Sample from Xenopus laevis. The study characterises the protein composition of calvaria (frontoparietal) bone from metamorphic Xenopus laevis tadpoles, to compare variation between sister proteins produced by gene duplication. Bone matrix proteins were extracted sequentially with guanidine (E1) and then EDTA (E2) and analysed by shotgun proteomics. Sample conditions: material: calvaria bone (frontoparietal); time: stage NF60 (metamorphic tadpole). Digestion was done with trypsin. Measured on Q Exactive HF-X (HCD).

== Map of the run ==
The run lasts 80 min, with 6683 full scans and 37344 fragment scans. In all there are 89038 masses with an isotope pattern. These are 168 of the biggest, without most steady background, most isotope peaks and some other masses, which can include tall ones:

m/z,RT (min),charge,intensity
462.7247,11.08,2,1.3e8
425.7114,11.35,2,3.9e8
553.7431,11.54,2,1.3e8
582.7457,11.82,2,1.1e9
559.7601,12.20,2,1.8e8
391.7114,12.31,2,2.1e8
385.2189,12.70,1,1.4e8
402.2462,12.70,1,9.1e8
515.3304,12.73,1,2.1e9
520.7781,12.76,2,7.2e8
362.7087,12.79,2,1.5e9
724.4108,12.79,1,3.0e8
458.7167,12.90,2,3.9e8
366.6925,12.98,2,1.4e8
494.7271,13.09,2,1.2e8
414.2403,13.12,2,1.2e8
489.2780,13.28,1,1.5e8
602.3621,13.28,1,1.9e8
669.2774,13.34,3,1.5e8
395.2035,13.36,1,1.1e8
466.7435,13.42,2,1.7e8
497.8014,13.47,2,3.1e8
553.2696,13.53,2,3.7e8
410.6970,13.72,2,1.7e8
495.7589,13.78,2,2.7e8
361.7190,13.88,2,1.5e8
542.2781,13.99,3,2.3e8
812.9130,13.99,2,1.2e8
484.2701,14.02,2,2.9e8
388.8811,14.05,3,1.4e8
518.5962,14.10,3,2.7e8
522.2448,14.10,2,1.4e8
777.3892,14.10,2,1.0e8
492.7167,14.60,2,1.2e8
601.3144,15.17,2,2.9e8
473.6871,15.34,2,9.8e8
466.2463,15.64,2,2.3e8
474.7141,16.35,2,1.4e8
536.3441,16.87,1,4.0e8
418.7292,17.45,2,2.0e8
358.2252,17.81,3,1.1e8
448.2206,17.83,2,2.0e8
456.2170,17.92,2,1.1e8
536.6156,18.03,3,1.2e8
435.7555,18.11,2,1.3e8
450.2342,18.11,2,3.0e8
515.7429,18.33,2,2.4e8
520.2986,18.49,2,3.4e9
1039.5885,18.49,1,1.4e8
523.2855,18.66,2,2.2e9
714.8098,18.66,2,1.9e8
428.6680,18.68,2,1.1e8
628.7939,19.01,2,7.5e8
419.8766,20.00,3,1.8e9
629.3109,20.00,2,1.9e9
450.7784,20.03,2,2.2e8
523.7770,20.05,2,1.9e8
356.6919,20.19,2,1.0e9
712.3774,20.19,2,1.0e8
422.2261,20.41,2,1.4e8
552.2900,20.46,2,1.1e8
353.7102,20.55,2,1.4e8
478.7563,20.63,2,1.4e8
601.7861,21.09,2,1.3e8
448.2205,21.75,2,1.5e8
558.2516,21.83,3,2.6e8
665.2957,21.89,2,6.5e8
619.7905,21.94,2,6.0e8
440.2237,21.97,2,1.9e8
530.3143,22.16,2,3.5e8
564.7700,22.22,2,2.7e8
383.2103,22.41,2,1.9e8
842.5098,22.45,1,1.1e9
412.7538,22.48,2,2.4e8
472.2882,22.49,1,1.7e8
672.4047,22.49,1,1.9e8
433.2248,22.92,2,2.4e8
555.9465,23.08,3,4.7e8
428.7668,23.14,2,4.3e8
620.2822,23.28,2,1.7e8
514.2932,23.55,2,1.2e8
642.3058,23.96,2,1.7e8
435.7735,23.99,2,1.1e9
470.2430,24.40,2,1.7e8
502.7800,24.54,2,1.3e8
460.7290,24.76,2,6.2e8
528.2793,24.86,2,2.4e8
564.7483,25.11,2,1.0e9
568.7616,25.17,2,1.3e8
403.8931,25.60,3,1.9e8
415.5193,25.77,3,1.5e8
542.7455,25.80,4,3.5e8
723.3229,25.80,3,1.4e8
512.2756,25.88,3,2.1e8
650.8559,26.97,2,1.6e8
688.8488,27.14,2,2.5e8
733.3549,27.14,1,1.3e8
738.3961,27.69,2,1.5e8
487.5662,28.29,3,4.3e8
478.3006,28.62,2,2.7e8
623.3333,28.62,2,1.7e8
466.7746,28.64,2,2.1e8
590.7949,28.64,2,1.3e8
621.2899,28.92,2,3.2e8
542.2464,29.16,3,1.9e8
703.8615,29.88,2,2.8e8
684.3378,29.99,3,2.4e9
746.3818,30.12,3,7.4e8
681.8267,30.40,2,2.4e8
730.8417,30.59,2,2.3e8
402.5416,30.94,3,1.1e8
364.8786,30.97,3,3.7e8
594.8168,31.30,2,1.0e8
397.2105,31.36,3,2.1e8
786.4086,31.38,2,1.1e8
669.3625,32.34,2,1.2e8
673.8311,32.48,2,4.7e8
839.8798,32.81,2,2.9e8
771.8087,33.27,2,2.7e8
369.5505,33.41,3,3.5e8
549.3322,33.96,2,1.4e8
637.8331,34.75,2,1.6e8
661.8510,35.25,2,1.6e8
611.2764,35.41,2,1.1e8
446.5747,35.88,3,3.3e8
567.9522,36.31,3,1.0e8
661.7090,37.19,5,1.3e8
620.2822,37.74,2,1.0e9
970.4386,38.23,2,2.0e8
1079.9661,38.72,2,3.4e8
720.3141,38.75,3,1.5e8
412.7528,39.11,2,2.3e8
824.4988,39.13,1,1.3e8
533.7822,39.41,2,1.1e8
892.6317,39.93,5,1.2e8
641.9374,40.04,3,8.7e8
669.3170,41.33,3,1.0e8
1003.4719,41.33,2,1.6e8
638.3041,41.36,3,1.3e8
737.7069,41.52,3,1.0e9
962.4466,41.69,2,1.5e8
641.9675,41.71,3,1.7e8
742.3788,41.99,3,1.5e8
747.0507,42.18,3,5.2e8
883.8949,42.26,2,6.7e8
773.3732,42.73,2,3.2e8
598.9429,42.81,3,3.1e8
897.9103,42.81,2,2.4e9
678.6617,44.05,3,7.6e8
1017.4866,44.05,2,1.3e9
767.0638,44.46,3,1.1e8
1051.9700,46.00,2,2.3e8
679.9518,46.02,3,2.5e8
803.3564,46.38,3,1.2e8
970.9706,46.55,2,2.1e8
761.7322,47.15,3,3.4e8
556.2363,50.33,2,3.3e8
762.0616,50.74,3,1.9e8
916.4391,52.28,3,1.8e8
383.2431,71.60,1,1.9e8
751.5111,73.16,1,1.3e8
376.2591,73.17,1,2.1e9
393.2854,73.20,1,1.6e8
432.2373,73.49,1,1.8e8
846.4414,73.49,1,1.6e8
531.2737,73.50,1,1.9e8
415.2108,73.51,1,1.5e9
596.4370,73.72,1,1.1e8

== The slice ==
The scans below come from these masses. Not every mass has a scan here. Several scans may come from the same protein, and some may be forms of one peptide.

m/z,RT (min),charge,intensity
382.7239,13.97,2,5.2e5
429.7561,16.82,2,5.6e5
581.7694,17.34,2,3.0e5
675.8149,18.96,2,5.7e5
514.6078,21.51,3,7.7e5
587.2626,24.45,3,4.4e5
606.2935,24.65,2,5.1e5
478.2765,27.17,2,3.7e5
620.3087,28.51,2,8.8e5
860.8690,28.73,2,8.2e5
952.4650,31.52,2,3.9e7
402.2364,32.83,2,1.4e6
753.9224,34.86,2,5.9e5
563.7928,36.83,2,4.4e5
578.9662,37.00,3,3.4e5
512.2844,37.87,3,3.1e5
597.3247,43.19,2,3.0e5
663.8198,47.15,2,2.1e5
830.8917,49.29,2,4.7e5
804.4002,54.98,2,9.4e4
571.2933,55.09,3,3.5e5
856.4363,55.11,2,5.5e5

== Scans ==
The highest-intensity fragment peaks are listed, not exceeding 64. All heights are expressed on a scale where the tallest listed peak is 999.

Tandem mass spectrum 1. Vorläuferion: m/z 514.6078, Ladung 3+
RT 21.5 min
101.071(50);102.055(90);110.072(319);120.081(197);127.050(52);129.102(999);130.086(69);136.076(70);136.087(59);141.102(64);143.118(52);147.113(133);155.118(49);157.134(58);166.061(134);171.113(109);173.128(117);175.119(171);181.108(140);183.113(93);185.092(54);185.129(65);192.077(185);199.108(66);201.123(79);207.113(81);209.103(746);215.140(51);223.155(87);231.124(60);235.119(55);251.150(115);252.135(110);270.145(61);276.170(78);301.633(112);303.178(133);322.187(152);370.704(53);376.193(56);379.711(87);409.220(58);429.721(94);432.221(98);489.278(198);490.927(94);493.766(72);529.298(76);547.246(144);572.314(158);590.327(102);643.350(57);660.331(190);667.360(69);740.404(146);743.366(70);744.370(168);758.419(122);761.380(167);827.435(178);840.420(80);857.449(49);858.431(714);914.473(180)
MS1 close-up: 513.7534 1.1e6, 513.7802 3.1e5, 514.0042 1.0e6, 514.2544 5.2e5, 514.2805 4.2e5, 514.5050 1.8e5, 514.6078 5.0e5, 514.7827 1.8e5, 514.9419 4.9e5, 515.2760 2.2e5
What each peak is: 175.12 [y1], 303.18 [y2], 432.22 [y3], 547.25 [y4], 660.33 [y5], 761.38 [y6], 858.43 [y7], 429.72 [y7^2+], 493.77 [y8^2+], 667.36 [y11^2+], 490.93 [y12^3+], 209.10 [b2], 322.19 [b3], 409.22 [b4], 743.37 [y6-18], 840.42 [y7-18], 489.28 [b9-18^2+], 181.11 [a2], 171.11 [int. PT-28], 173.13 [int. IS-28], 183.11 [int. IS-18], 199.11 [int. PT], 201.12 [int. IS], 215.14 [int. TL], 223.16 [int. HI-28], 251.15 [int. HI], 276.17 [int. FK], 101.07 [Q immonium], 102.06 [E immonium], 110.07 [H immonium], 120.08 [F immonium]
Leading candidate: AHISFKPTLDEQR (near certain)

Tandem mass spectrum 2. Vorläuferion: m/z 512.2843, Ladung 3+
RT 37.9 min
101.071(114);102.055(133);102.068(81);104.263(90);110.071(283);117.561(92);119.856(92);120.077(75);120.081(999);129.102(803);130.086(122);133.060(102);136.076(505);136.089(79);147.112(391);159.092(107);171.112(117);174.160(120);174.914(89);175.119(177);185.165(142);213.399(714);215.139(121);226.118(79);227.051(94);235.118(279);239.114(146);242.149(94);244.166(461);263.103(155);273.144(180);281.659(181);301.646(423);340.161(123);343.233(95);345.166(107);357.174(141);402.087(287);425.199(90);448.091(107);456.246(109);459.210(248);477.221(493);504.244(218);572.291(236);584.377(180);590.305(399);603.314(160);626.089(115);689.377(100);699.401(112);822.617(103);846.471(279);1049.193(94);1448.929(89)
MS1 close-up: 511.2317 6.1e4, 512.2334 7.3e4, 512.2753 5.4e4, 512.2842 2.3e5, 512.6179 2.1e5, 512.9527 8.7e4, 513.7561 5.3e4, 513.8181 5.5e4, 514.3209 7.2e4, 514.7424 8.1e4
What each peak is: 147.11 [y1], 244.17 [y2], 343.23 [y3], 584.38 [y5], 699.40 [y6], 846.47 [y7], 235.12 [b2], 477.22 [b4], 239.11 [b4^2+], 590.31 [b5], 689.38 [b6], 129.10 [y1-18], 130.09 [y1-17], 345.17 [b3-18], 459.21 [b4-18], 572.29 [b5-18], 226.12 [int. PQ], 242.15 [int. IQ], 263.10 [int. FD], 340.16 [int. PQN], 357.17 [int. DIQ], 456.25 [int. DIQV], 504.24 [int. FDIQ], 101.07 [Q immonium], 110.07 [H immonium], 120.08 [F immonium]
Leading candidate: HPQNIVFDIQVPK (near certain)

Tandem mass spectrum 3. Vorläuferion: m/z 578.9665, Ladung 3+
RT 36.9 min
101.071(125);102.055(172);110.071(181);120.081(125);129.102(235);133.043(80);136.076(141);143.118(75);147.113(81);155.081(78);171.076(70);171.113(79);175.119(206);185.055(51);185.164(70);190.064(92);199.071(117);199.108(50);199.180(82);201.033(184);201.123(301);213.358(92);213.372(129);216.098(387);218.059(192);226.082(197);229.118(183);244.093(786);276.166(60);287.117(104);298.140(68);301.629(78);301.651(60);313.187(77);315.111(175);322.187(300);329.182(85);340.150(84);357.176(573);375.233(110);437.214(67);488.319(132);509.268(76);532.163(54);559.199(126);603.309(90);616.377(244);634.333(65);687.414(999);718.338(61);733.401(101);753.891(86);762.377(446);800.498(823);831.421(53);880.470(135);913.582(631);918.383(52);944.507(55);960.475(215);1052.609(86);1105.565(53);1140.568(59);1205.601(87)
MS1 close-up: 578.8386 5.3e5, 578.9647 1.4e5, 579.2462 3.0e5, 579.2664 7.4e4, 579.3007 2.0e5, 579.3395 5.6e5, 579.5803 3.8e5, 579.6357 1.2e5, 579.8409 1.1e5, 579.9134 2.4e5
What each peak is: 175.12 [y1], 634.33 [y5], 733.40 [y6], 880.47 [y7], 509.27 [y8^2+], 1205.60 [y10], 603.31 [y10^2+], 753.89 [y13^2+], 229.12 [b2], 298.14 [b3-18], 201.12 [a2], 102.06 [E immonium], 110.07 [H immonium], 120.08 [F immonium]
Leading candidate: VESTITSHFVNTMIR (near certain)
Probable co-eluting peptide: GC(+57.02)PGC(+57.02)PM(+15.99)PTPLDDFR, charge 3, m/z 579.25; its peaks: 218.06 [b2], 315.11 [b3], 322.19 [y2], 437.21 [y3], 532.16 [b5], 762.38 [y6], 960.48 [y8]

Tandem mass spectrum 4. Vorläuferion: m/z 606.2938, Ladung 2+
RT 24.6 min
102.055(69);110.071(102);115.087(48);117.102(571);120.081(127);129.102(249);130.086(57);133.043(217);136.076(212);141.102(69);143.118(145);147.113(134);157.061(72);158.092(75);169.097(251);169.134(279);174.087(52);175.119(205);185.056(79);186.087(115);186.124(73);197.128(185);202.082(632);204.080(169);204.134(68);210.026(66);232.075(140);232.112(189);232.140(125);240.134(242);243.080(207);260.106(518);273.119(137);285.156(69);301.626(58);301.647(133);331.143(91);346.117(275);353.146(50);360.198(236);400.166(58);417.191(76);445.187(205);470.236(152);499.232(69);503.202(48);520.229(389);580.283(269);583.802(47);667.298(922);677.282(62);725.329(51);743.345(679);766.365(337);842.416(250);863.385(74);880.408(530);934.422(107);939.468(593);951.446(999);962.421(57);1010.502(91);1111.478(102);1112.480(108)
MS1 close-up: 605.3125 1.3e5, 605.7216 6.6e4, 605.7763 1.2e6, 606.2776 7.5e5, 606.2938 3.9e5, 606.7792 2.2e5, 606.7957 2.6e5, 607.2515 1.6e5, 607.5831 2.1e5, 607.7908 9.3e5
What each peak is: 175.12 [y1], 232.14 [y2], 580.28 [y5], 743.35 [y6], 842.42 [y7], 939.47 [y8], 470.24 [y8^2+], 1010.50 [y9], 202.08 [b2], 273.12 [b3], 158.09 [y1-17], 725.33 [y6-18], 185.06 [b2-17], 353.15 [b4-17], 174.09 [a2], 120.08 [F immonium], 136.08 [Y immonium]
Leading candidate: SNAPVYSFNGR (near certain)

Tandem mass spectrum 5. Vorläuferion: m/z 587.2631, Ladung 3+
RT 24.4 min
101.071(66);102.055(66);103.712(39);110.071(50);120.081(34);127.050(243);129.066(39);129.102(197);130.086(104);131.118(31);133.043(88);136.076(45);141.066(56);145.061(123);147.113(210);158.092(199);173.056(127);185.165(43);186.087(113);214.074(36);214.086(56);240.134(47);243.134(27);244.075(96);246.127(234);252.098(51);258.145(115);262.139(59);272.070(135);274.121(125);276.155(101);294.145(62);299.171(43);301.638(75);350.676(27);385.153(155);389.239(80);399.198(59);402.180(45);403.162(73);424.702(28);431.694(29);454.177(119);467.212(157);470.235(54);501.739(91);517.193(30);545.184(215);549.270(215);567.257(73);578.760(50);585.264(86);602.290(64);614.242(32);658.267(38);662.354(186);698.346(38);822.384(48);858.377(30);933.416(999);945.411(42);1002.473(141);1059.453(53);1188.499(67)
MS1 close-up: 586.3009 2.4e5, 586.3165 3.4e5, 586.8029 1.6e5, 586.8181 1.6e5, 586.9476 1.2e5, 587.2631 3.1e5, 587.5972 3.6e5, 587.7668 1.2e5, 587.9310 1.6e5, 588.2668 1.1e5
What each peak is: 147.11 [y1], 262.14 [y2], 399.20 [y3], 470.24 [y4], 585.26 [y5], 698.35 [y6], 858.38 [y7], 945.41 [y8], 1059.45 [y9], 1188.50 [y10], 186.09 [b2], 299.17 [b3], 129.10 [y1-18], 130.09 [y1-17], 567.26 [y5-18], 158.09 [a2], 102.06 [E immonium], 110.07 [H immonium], 133.04 [C(cam) immonium]
Leading candidate: NALC(+57.02)IENSC(+57.02)IDAHDK (near certain)

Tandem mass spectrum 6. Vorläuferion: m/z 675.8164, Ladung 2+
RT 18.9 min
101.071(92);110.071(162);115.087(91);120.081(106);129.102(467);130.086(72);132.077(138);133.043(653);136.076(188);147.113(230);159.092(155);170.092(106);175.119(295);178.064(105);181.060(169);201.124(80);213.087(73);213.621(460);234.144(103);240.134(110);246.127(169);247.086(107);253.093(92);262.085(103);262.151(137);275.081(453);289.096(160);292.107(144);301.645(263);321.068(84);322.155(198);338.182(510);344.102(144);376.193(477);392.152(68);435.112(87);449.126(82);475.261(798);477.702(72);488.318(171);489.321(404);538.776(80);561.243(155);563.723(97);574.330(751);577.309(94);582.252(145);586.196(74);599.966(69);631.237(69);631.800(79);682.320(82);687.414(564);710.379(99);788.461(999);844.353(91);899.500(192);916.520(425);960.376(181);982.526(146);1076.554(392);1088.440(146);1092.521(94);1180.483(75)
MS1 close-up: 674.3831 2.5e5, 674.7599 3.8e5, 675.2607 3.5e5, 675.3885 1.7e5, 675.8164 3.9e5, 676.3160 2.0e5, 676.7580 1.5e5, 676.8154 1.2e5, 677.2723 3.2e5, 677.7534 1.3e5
What each peak is: 175.12 [y1], 262.15 [y2], 376.19 [y3], 475.26 [y4], 574.33 [y5], 687.41 [y6], 788.46 [y7], 916.52 [y8], 1076.55 [y9], 538.78 [y9^2+], 275.08 [b3], 435.11 [b4], 899.50 [y8-17], 247.09 [a3], 289.10 [int. C(+57.02)Q], 321.07 [int. C(+57.02)C(+57.02)], 449.13 [int. C(+57.02)C(+57.02)Q], 101.07 [Q immonium], 133.04 [C(cam) immonium]
Leading candidate: GGC(+57.02)C(+57.02)QTLVVNSR (near certain)

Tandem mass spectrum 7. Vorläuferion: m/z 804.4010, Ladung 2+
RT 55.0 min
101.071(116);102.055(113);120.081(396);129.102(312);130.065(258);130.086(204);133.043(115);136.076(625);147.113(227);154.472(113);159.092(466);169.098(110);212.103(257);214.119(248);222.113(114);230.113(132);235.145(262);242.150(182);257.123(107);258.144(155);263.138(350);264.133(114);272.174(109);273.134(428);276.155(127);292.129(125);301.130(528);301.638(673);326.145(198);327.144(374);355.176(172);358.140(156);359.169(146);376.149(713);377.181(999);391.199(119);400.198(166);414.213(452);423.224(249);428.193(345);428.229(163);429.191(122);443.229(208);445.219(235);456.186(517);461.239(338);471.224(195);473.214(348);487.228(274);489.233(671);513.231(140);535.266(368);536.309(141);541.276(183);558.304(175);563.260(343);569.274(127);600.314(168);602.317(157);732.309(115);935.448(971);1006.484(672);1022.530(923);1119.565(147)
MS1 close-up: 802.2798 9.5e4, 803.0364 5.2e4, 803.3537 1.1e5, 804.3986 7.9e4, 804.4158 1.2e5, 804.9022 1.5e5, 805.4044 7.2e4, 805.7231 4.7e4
What each peak is: 147.11 [y1], 276.16 [y2], 423.22 [y3], 935.45 [y8], 1006.48 [y9], 1119.57 [y10], 376.15 [b3], 489.23 [b4], 602.32 [b5], 129.10 [y1-18], 130.09 [y1-17], 258.14 [y2-18], 358.14 [b3-18], 471.22 [b4-18], 461.24 [a4], 513.23 [int. PTNEA], 101.07 [Q immonium], 102.06 [E immonium], 120.08 [F immonium], 136.08 [Y immonium]
Leading candidate: (-17.03)-QYTLLAPTNEAFEK (near certain)

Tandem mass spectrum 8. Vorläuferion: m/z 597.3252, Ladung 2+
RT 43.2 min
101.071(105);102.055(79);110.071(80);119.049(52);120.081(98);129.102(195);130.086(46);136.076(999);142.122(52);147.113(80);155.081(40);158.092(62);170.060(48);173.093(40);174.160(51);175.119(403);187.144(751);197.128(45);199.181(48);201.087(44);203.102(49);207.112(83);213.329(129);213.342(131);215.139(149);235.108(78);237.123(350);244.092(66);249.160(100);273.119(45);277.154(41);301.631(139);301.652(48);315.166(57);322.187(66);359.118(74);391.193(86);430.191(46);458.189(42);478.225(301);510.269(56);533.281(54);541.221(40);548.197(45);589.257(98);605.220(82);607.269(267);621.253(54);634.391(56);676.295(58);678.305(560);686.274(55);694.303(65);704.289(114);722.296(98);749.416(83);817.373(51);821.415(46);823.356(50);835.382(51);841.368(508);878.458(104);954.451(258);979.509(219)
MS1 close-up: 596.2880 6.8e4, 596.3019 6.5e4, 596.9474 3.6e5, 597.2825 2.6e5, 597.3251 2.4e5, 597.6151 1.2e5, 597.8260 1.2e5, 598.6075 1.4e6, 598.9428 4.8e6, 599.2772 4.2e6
What each peak is: 147.11 [y1], 634.39 [y6], 749.42 [y7], 878.46 [y8], 979.51 [y9], 215.14 [b2], 835.38 [b8], 129.10 [y1-18], 130.09 [y1-17], 197.13 [b2-18], 817.37 [b8-18], 187.14 [a2], 102.06 [E immonium], 120.08 [F immonium]
Leading candidate: TITEDFAGLVK (near certain)

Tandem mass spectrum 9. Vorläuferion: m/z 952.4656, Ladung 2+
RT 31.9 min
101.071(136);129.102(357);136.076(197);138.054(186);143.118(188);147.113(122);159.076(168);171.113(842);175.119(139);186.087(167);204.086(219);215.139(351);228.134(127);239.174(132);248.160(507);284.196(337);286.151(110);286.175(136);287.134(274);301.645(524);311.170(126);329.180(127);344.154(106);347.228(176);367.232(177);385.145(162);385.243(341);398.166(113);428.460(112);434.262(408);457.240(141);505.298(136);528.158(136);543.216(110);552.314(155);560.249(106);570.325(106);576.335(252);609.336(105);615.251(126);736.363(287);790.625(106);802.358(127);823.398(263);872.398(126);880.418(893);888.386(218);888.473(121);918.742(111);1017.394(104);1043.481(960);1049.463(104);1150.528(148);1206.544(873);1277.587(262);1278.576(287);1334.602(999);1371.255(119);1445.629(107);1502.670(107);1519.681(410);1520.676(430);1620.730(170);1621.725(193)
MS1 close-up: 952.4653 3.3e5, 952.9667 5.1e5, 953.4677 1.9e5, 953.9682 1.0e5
What each peak is: -
Leading candidate: none found

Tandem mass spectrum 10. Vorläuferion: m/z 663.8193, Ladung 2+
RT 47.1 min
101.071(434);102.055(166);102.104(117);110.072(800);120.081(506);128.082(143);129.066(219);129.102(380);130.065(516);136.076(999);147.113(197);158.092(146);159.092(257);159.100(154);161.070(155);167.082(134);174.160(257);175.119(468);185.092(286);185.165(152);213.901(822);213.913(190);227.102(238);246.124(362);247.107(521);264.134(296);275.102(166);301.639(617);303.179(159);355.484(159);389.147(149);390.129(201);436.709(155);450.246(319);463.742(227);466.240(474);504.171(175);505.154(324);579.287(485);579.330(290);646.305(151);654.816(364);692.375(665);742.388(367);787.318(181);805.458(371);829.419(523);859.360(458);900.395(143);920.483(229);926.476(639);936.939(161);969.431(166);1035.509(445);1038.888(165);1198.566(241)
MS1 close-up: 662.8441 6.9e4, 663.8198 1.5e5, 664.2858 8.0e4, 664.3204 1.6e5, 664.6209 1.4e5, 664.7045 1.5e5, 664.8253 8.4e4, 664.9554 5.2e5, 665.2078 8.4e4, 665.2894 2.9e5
What each peak is: 175.12 [y1], 450.25 [y3], 579.29 [y4], 692.38 [y5], 805.46 [y6], 920.48 [y7], 1035.51 [y8], 1198.57 [y9], 158.09 [y1-17], 275.10 [b2-17], 389.15 [b3-18], 390.13 [b3-17], 504.17 [b4-18], 505.15 [b4-17], 101.07 [a1], 264.13 [a2], 654.82 [precursor-18^2+], 102.06 [E immonium], 120.08 [F immonium], 136.08 [Y immonium]
Leading candidate: QYDDLLEQFR (near certain)

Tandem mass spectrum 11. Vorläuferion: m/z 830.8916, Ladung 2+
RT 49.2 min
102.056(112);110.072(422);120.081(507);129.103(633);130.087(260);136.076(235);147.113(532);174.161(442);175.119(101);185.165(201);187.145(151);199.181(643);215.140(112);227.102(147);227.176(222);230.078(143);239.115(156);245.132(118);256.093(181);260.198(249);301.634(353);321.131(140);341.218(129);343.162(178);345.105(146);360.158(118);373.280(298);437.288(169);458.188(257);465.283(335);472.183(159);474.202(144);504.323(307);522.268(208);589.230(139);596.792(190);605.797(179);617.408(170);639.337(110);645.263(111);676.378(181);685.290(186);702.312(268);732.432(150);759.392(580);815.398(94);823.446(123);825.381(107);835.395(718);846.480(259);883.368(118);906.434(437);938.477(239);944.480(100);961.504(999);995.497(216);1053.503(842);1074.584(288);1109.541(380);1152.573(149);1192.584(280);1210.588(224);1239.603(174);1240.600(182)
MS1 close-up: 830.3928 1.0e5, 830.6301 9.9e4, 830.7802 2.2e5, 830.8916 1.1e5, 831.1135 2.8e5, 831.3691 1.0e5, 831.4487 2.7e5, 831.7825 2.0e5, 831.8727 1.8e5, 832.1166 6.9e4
What each peak is: 175.12 [y1], 522.27 [y4], 835.40 [y7], 906.43 [y8], 1053.50 [y9], 1152.57 [y10], 1239.60 [y11], 825.38 [b8], 256.09 [b3-18], 102.06 [a1], 120.08 [F immonium], 1240.60 [y11 isotope]
Leading candidate: EGSFSVFAPTDEAFR via the M+1 peak (near certain)

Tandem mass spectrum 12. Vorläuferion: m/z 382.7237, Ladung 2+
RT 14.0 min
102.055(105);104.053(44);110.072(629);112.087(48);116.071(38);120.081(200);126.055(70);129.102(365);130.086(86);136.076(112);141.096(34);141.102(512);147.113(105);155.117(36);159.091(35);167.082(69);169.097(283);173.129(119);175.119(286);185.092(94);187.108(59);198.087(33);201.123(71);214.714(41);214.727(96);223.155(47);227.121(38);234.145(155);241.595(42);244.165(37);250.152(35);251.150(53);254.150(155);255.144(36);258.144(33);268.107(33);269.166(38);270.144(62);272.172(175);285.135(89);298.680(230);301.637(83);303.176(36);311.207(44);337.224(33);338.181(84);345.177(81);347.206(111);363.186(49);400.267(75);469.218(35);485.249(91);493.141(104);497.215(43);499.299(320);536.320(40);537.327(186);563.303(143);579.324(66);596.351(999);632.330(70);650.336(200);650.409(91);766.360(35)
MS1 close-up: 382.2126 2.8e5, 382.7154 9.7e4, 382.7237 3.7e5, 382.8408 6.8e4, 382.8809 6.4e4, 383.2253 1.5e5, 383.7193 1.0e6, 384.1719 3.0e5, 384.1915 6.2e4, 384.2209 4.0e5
What each peak is: 175.12 [y1], 499.30 [y4], 250.15 [y4^2+], 596.35 [y5], 298.68 [y5^2+], 347.21 [y6^2+], 169.10 [b2], 579.32 [y5-17], 141.10 [a2], 112.09 [R-17 immonium]
Leading candidate: APPPINR (very likely)

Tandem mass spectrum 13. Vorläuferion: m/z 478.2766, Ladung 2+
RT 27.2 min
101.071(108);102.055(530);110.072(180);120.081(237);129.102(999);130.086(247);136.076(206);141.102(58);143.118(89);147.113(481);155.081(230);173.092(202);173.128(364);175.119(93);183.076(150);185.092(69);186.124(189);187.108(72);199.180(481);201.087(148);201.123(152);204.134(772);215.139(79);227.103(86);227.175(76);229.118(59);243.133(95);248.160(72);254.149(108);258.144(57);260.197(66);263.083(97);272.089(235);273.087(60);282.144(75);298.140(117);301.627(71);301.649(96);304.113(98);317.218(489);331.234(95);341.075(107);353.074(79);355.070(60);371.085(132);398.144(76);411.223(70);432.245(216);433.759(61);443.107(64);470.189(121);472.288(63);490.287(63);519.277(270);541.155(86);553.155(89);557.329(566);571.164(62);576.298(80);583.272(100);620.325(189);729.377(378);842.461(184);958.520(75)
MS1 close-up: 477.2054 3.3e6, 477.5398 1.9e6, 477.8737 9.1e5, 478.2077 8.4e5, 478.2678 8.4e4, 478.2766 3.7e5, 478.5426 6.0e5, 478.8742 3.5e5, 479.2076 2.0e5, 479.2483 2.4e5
What each peak is: 147.11 [y1], 260.20 [y2], 331.23 [y3], 557.33 [y5], 729.38 [y7], 842.46 [y8], 227.18 [b2], 129.10 [y1-18], 130.09 [y1-17], 199.18 [a2], 298.14 [int. PEA], 411.22 [int. PEAL], 102.06 [E immonium]
Leading candidate: ILGDPEALK (very likely)

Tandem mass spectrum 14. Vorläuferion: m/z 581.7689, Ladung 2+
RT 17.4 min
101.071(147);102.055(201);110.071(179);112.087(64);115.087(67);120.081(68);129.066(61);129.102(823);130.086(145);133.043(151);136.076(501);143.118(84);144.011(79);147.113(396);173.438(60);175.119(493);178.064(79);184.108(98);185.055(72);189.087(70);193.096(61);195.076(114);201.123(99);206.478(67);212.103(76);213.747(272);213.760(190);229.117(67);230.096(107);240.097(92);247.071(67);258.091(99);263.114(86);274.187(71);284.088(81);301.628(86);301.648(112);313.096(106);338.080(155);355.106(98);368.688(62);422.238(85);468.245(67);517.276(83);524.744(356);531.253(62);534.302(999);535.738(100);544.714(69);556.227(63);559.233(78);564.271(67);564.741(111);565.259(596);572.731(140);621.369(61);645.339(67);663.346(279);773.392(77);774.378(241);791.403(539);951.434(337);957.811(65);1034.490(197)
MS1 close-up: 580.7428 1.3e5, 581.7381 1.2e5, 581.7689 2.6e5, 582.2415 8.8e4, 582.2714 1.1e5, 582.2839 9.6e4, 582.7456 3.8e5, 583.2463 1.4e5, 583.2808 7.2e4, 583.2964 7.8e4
What each peak is: 175.12 [y1], 274.19 [y2], 534.30 [y4], 663.35 [y5], 791.40 [y6], 951.43 [y7], 524.74 [y8^2+], 212.10 [b2], 517.28 [y4-17], 645.34 [y5-18], 773.39 [y6-18], 774.38 [y6-17], 195.08 [b2-17], 355.11 [b3-17], 184.11 [a2], 230.10 [int. PC(+57.02)-28], 258.09 [int. PC(+57.02)], 101.07 [Q immonium], 102.06 [E immonium], 112.09 [R-17 immonium], 133.04 [C(cam) immonium], 136.08 [Y immonium]
Leading candidate: NPC(+57.02)QEPYVR (near certain)

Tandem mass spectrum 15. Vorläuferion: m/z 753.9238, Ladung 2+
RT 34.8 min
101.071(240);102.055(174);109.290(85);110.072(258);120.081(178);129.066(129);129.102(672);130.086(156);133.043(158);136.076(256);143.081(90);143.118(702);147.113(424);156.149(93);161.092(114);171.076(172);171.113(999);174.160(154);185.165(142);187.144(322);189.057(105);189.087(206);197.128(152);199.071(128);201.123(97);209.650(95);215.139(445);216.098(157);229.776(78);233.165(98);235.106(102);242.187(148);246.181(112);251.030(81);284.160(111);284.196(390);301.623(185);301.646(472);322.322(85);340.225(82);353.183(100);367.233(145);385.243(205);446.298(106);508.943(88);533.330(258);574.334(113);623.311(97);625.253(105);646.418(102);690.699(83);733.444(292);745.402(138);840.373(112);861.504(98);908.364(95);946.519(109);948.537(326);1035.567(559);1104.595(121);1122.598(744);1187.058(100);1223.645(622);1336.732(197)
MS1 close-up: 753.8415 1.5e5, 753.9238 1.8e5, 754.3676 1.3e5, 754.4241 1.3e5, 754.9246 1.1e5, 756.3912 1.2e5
What each peak is: 147.11 [y1], 246.18 [y2], 446.30 [y4], 533.33 [y5], 646.42 [y6], 733.44 [y7], 861.50 [y8], 948.54 [y9], 1035.57 [y10], 1122.60 [y11], 1223.65 [y12], 1336.73 [y13], 171.11 [b2], 284.20 [b3], 385.24 [b4], 129.10 [y1-18], 130.09 [y1-17], 1104.60 [y11-18], 143.12 [a2], 745.40 [precursor-17^2+], 161.09 [int. TS-28], 171.08 [int. TS-18], 187.14 [int. LT-28], 189.09 [int. TS], 197.13 [int. LT-18], 201.12 [int. SL], 215.14 [int. LT], 216.10 [int. SQ], 101.07 [Q immonium]
Leading candidate: AVLTSSSQSLSSIVK (near certain)

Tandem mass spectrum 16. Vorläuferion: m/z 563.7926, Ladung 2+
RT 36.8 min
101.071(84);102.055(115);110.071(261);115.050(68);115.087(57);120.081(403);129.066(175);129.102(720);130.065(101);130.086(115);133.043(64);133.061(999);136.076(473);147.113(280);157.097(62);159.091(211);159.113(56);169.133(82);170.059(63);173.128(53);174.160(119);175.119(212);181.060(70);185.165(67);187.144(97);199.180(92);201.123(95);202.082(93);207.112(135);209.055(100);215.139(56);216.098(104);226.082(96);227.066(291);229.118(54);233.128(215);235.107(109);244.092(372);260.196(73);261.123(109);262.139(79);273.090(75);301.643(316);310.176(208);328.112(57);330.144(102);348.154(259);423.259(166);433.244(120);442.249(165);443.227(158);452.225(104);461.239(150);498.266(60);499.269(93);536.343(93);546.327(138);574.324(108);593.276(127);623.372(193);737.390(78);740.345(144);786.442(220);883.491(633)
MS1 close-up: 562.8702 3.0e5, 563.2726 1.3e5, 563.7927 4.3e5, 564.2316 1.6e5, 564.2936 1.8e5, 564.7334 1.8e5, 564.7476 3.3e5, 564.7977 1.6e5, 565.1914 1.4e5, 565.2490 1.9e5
What each peak is: 147.11 [y1], 310.18 [y2], 423.26 [y3], 536.34 [y4], 623.37 [y5], 786.44 [y6], 883.49 [y7], 442.25 [y7^2+], 244.09 [b2], 129.10 [y1-18], 130.09 [y1-17], 433.24 [y7-18^2+], 226.08 [b2-18], 227.07 [b2-17], 216.10 [a2], 330.14 [int. PYS-18], 348.15 [int. PYS], 461.24 [int. PYSI], 574.32 [int. PYSIL], 737.39 [int. PYSILY], 101.07 [Q immonium], 136.08 [Y immonium]
Leading candidate: DQPYSILYK (near certain)

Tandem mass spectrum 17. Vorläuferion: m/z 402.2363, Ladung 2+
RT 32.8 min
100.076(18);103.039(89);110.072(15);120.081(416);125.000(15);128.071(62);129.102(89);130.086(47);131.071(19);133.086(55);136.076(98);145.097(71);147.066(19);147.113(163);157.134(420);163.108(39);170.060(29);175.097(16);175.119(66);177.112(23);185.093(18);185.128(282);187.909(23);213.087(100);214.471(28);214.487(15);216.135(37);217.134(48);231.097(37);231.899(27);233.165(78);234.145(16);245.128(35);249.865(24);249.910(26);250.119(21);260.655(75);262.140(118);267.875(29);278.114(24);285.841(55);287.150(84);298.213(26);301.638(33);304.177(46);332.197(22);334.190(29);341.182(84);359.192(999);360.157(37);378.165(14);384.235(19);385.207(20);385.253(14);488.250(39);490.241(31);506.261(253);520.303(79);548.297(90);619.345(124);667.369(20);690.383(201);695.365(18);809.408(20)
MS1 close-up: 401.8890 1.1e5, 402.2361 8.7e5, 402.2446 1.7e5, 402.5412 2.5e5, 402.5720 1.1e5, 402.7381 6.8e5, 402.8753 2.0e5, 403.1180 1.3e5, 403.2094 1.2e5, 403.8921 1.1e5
What each peak is: 147.11 [y1], 262.14 [y2], 359.19 [y3], 506.26 [y4], 619.35 [y5], 690.38 [y6], 185.13 [b2], 298.21 [b3], 129.10 [y1-18], 130.09 [y1-17], 341.18 [y3-18], 488.25 [y4-18], 157.13 [a2], 185.09 [int. PD-28], 213.09 [int. PD], 217.13 [int. FP-28], 245.13 [int. FP], 332.20 [int. ALF], 360.16 [int. FPD], 120.08 [F immonium]
Leading candidate: LALFPDK (near certain)

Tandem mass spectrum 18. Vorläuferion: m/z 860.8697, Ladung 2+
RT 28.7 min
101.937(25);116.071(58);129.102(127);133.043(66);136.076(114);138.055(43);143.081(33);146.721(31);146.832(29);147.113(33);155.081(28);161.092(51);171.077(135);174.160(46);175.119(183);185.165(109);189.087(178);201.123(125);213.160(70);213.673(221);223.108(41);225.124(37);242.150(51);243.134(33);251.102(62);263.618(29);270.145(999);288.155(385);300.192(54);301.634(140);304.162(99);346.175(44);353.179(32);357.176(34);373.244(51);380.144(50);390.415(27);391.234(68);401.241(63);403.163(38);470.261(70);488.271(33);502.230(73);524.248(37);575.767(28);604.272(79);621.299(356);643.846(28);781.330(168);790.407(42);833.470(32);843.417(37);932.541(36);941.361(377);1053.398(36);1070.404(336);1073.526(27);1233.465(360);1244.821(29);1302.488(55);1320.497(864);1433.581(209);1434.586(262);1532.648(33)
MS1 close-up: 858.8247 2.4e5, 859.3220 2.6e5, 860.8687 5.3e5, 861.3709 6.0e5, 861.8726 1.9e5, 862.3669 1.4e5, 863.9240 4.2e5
What each peak is: 175.12 [y1], 304.16 [y2], 524.25 [y4], 621.30 [y5], 781.33 [y6], 941.36 [y7], 1070.40 [y8], 1233.47 [y9], 1320.50 [y10], 1433.58 [y11], 1532.65 [y12], 189.09 [b2], 288.16 [b3], 401.24 [b4], 488.27 [b5], 604.27 [y5-17], 1302.49 [y10-18], 171.08 [b2-18], 270.15 [b3-18], 470.26 [b5-18], 161.09 [a2], 373.24 [a4], 155.08 [int. PG], 185.17 [int. VI-28], 201.12 [int. TV], 213.16 [int. VI], 223.11 [int. SY-28], 251.10 [int. SY], 300.19 [int. VIS], 380.14 [int. SYE], 133.04 [C(cam) immonium], 136.08 [Y immonium], 1434.59 [y11 isotope]
Leading candidate: STVISYEC(+57.02)C(+57.02)PGYER (near certain)

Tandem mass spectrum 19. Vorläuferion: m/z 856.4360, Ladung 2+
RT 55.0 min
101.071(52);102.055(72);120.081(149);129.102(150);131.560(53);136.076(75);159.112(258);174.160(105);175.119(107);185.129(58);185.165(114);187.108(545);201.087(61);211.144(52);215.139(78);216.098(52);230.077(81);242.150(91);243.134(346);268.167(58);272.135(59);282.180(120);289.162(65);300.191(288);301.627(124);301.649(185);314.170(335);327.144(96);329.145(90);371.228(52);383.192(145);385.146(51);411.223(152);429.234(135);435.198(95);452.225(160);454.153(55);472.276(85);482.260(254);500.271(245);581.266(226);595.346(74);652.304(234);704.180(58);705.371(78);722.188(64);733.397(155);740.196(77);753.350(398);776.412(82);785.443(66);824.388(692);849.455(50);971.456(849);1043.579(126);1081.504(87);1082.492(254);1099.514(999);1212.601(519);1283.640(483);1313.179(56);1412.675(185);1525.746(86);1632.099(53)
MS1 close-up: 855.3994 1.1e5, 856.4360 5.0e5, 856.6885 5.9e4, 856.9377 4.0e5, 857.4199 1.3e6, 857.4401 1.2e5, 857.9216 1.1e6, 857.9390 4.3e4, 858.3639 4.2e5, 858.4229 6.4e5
What each peak is: 175.12 [y1], 289.16 [y2], 452.23 [y3], 581.27 [y4], 652.30 [y5], 753.35 [y6], 824.39 [y7], 971.46 [y8], 1099.51 [y9], 1212.60 [y10], 1283.64 [y11], 1412.68 [y12], 187.11 [b2], 300.19 [b3], 429.23 [b4], 500.27 [b5], 272.14 [y2-17], 435.20 [y3-17], 1081.50 [y9-18], 1082.49 [y9-17], 282.18 [b3-18], 411.22 [b4-18], 482.26 [b5-18], 595.35 [b6-18], 159.11 [a2], 472.28 [a5], 185.13 [int. AL], 201.09 [int. EA], 215.14 [int. LE-28], 242.15 [int. LQ], 243.13 [int. LE], 314.17 [int. LEA], 101.07 [Q immonium], 102.06 [E immonium], 120.08 [F immonium], 136.08 [Y immonium]
Leading candidate: SVLEALQFATAEYNR (near certain)

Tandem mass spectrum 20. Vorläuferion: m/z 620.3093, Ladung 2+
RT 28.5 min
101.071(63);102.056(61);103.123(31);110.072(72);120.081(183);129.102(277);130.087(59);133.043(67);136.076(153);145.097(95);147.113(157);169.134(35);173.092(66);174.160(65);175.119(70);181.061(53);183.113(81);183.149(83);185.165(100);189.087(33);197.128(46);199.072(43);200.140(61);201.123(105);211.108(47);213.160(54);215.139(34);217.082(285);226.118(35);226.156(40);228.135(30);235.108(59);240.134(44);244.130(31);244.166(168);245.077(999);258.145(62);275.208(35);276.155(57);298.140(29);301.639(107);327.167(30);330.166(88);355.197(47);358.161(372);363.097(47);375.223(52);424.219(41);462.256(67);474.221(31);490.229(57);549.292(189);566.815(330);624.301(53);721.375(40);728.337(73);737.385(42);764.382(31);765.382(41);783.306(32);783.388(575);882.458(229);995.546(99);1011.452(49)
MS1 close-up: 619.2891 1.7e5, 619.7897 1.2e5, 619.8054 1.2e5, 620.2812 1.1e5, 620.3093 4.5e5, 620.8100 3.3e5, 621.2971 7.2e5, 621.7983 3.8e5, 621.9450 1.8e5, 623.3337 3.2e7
What each peak is: 147.11 [y1], 276.16 [y2], 375.22 [y3], 462.26 [y4], 549.29 [y5], 783.39 [y7], 882.46 [y8], 995.55 [y9], 245.08 [b2], 358.16 [b3], 129.10 [y1-18], 130.09 [y1-17], 258.15 [y2-18], 765.38 [y7-18], 217.08 [a2], 330.17 [a3], 185.17 [int. LV-28], 213.16 [int. LV], 235.11 [int. YA], 102.06 [E immonium], 136.08 [Y immonium]
Leading candidate: DELVYASSVEK (near certain)

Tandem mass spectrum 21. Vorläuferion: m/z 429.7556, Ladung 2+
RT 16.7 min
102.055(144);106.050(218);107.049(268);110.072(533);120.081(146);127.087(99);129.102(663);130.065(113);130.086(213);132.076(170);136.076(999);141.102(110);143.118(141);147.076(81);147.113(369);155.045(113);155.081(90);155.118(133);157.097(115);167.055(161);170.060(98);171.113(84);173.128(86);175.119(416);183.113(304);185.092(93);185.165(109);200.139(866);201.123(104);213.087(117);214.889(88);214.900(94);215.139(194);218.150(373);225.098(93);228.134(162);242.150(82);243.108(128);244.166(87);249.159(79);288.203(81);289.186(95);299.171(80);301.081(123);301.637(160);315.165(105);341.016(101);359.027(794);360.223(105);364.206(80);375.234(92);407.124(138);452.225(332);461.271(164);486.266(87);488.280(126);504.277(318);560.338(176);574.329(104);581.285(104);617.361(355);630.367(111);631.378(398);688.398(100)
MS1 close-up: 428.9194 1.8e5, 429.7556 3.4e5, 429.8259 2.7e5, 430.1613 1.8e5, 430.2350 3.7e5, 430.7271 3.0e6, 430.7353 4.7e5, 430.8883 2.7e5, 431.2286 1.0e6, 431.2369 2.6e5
What each peak is: 147.11 [y1], 218.15 [y2], 289.19 [y3], 360.22 [y4], 461.27 [y5], 560.34 [y6], 631.38 [y7], 228.13 [b2], 299.17 [b3], 129.10 [y1-18], 130.09 [y1-17], 201.12 [y2-17], 200.14 [a2], 315.17 [int. TAAA]
Leading candidate: NLAVTAAAK (near certain)

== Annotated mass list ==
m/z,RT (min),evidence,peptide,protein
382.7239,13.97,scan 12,APPPINR,nbl1
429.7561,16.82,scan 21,NLAVTAAAK,a variant or close relative of Inter-alpha-trypsin inhibitor heavy chain H2 (A0A974DC81)
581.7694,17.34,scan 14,NPC(+57.02)QEPYVR,efemp1.L
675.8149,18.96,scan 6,GGC(+57.02)C(+57.02)QTLVVNSR,a variant or close relative of Inter-alpha-trypsin inhibitor heavy chain H2 (A0A974DC81)
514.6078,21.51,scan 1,AHISFKPTLDEQR,Inter-alpha-trypsin inhibitor heavy chain H2 (A0A974DC81)
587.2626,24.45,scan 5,NALC(+57.02)IENSC(+57.02)IDAHDK,tgfbi.L
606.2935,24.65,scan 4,SNAPVYSFNGR,Collagen alpha-1(XVIII) chain-like (A0A974BW49)
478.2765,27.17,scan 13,ILGDPEALK,tgfbi.L
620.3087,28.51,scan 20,DELVYASSVEK,Inter-alpha-trypsin inhibitor heavy chain H2 (A0A974DC81)
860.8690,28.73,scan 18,STVISYEC(+57.02)C(+57.02)PGYER,tgfbi.L
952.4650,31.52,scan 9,no label,-
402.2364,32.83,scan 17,LALFPDK,nbl1
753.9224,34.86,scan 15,AVLTSSSQSLSSIVK,Collagen alpha-1(XVIII) chain-like (A0A974BW49)
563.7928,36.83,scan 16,DQPYSILYK,efemp1.L
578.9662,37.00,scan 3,VESTITSHFVNTMIR,Inter-alpha-trypsin inhibitor heavy chain H2 (A0A974DC81)
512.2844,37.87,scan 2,HPQNIVFDIQVPK,Inter-alpha-trypsin inhibitor heavy chain H2 (A0A974DC81)
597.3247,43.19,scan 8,TITEDFAGLVK,Inter-alpha-trypsin inhibitor heavy chain H2 (A0A974DC81)
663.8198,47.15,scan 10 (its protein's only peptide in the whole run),QYDDLLEQFR,clu.L (rests on one peptide)
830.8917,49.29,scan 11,EGSFSVFAPTDEAFR via the M+1 peak,tgfbi.L
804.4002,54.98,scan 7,(-17.03)-QYTLLAPTNEAFEK,tgfbi.L
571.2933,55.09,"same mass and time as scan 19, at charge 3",SVLEALQFATAEYNR,Cystatin domain-containing protein (A0A974HIZ1)
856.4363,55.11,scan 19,SVLEALQFATAEYNR,Cystatin domain-containing protein (A0A974HIZ1)

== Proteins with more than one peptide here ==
- Scans 1, 2, 3, 6, 8, 20 and 21: 7 peptides of Inter-alpha-trypsin inhibitor heavy chain H2 (XELAEV_18017852mg, A0A974DC81) or of its close relatives.
- Scans 4 and 15: 2 peptides of Collagen alpha-1(XVIII) chain-like (XELAEV_18043137mg, A0A974BW49). These scans cover residues 849-863 and 896-906 of its 983 residues.
- Scans 5, 7, 11, 13 and 18: 5 peptides of Transforming growth factor-beta-induced protein ig-h3 (tgfbi.L, Q5PQ61). These scans cover residues 72-85, 269-282, 291-299, 465-479 and 529-543 of its 676 residues.
- Scans 12 and 17: 2 peptides of Neuroblastoma suppressor of tumorigenicity 1 (nbl1, O73753). These scans cover residues 18-31 of its 175 residues.
- Scans 14 and 16: 2 peptides of EGF-containing fibulin-like extracellular matrix protein 1 (efemp1.L, A0A1L8G759). These scans cover residues 328-336 and 353-361 of its 458 residues.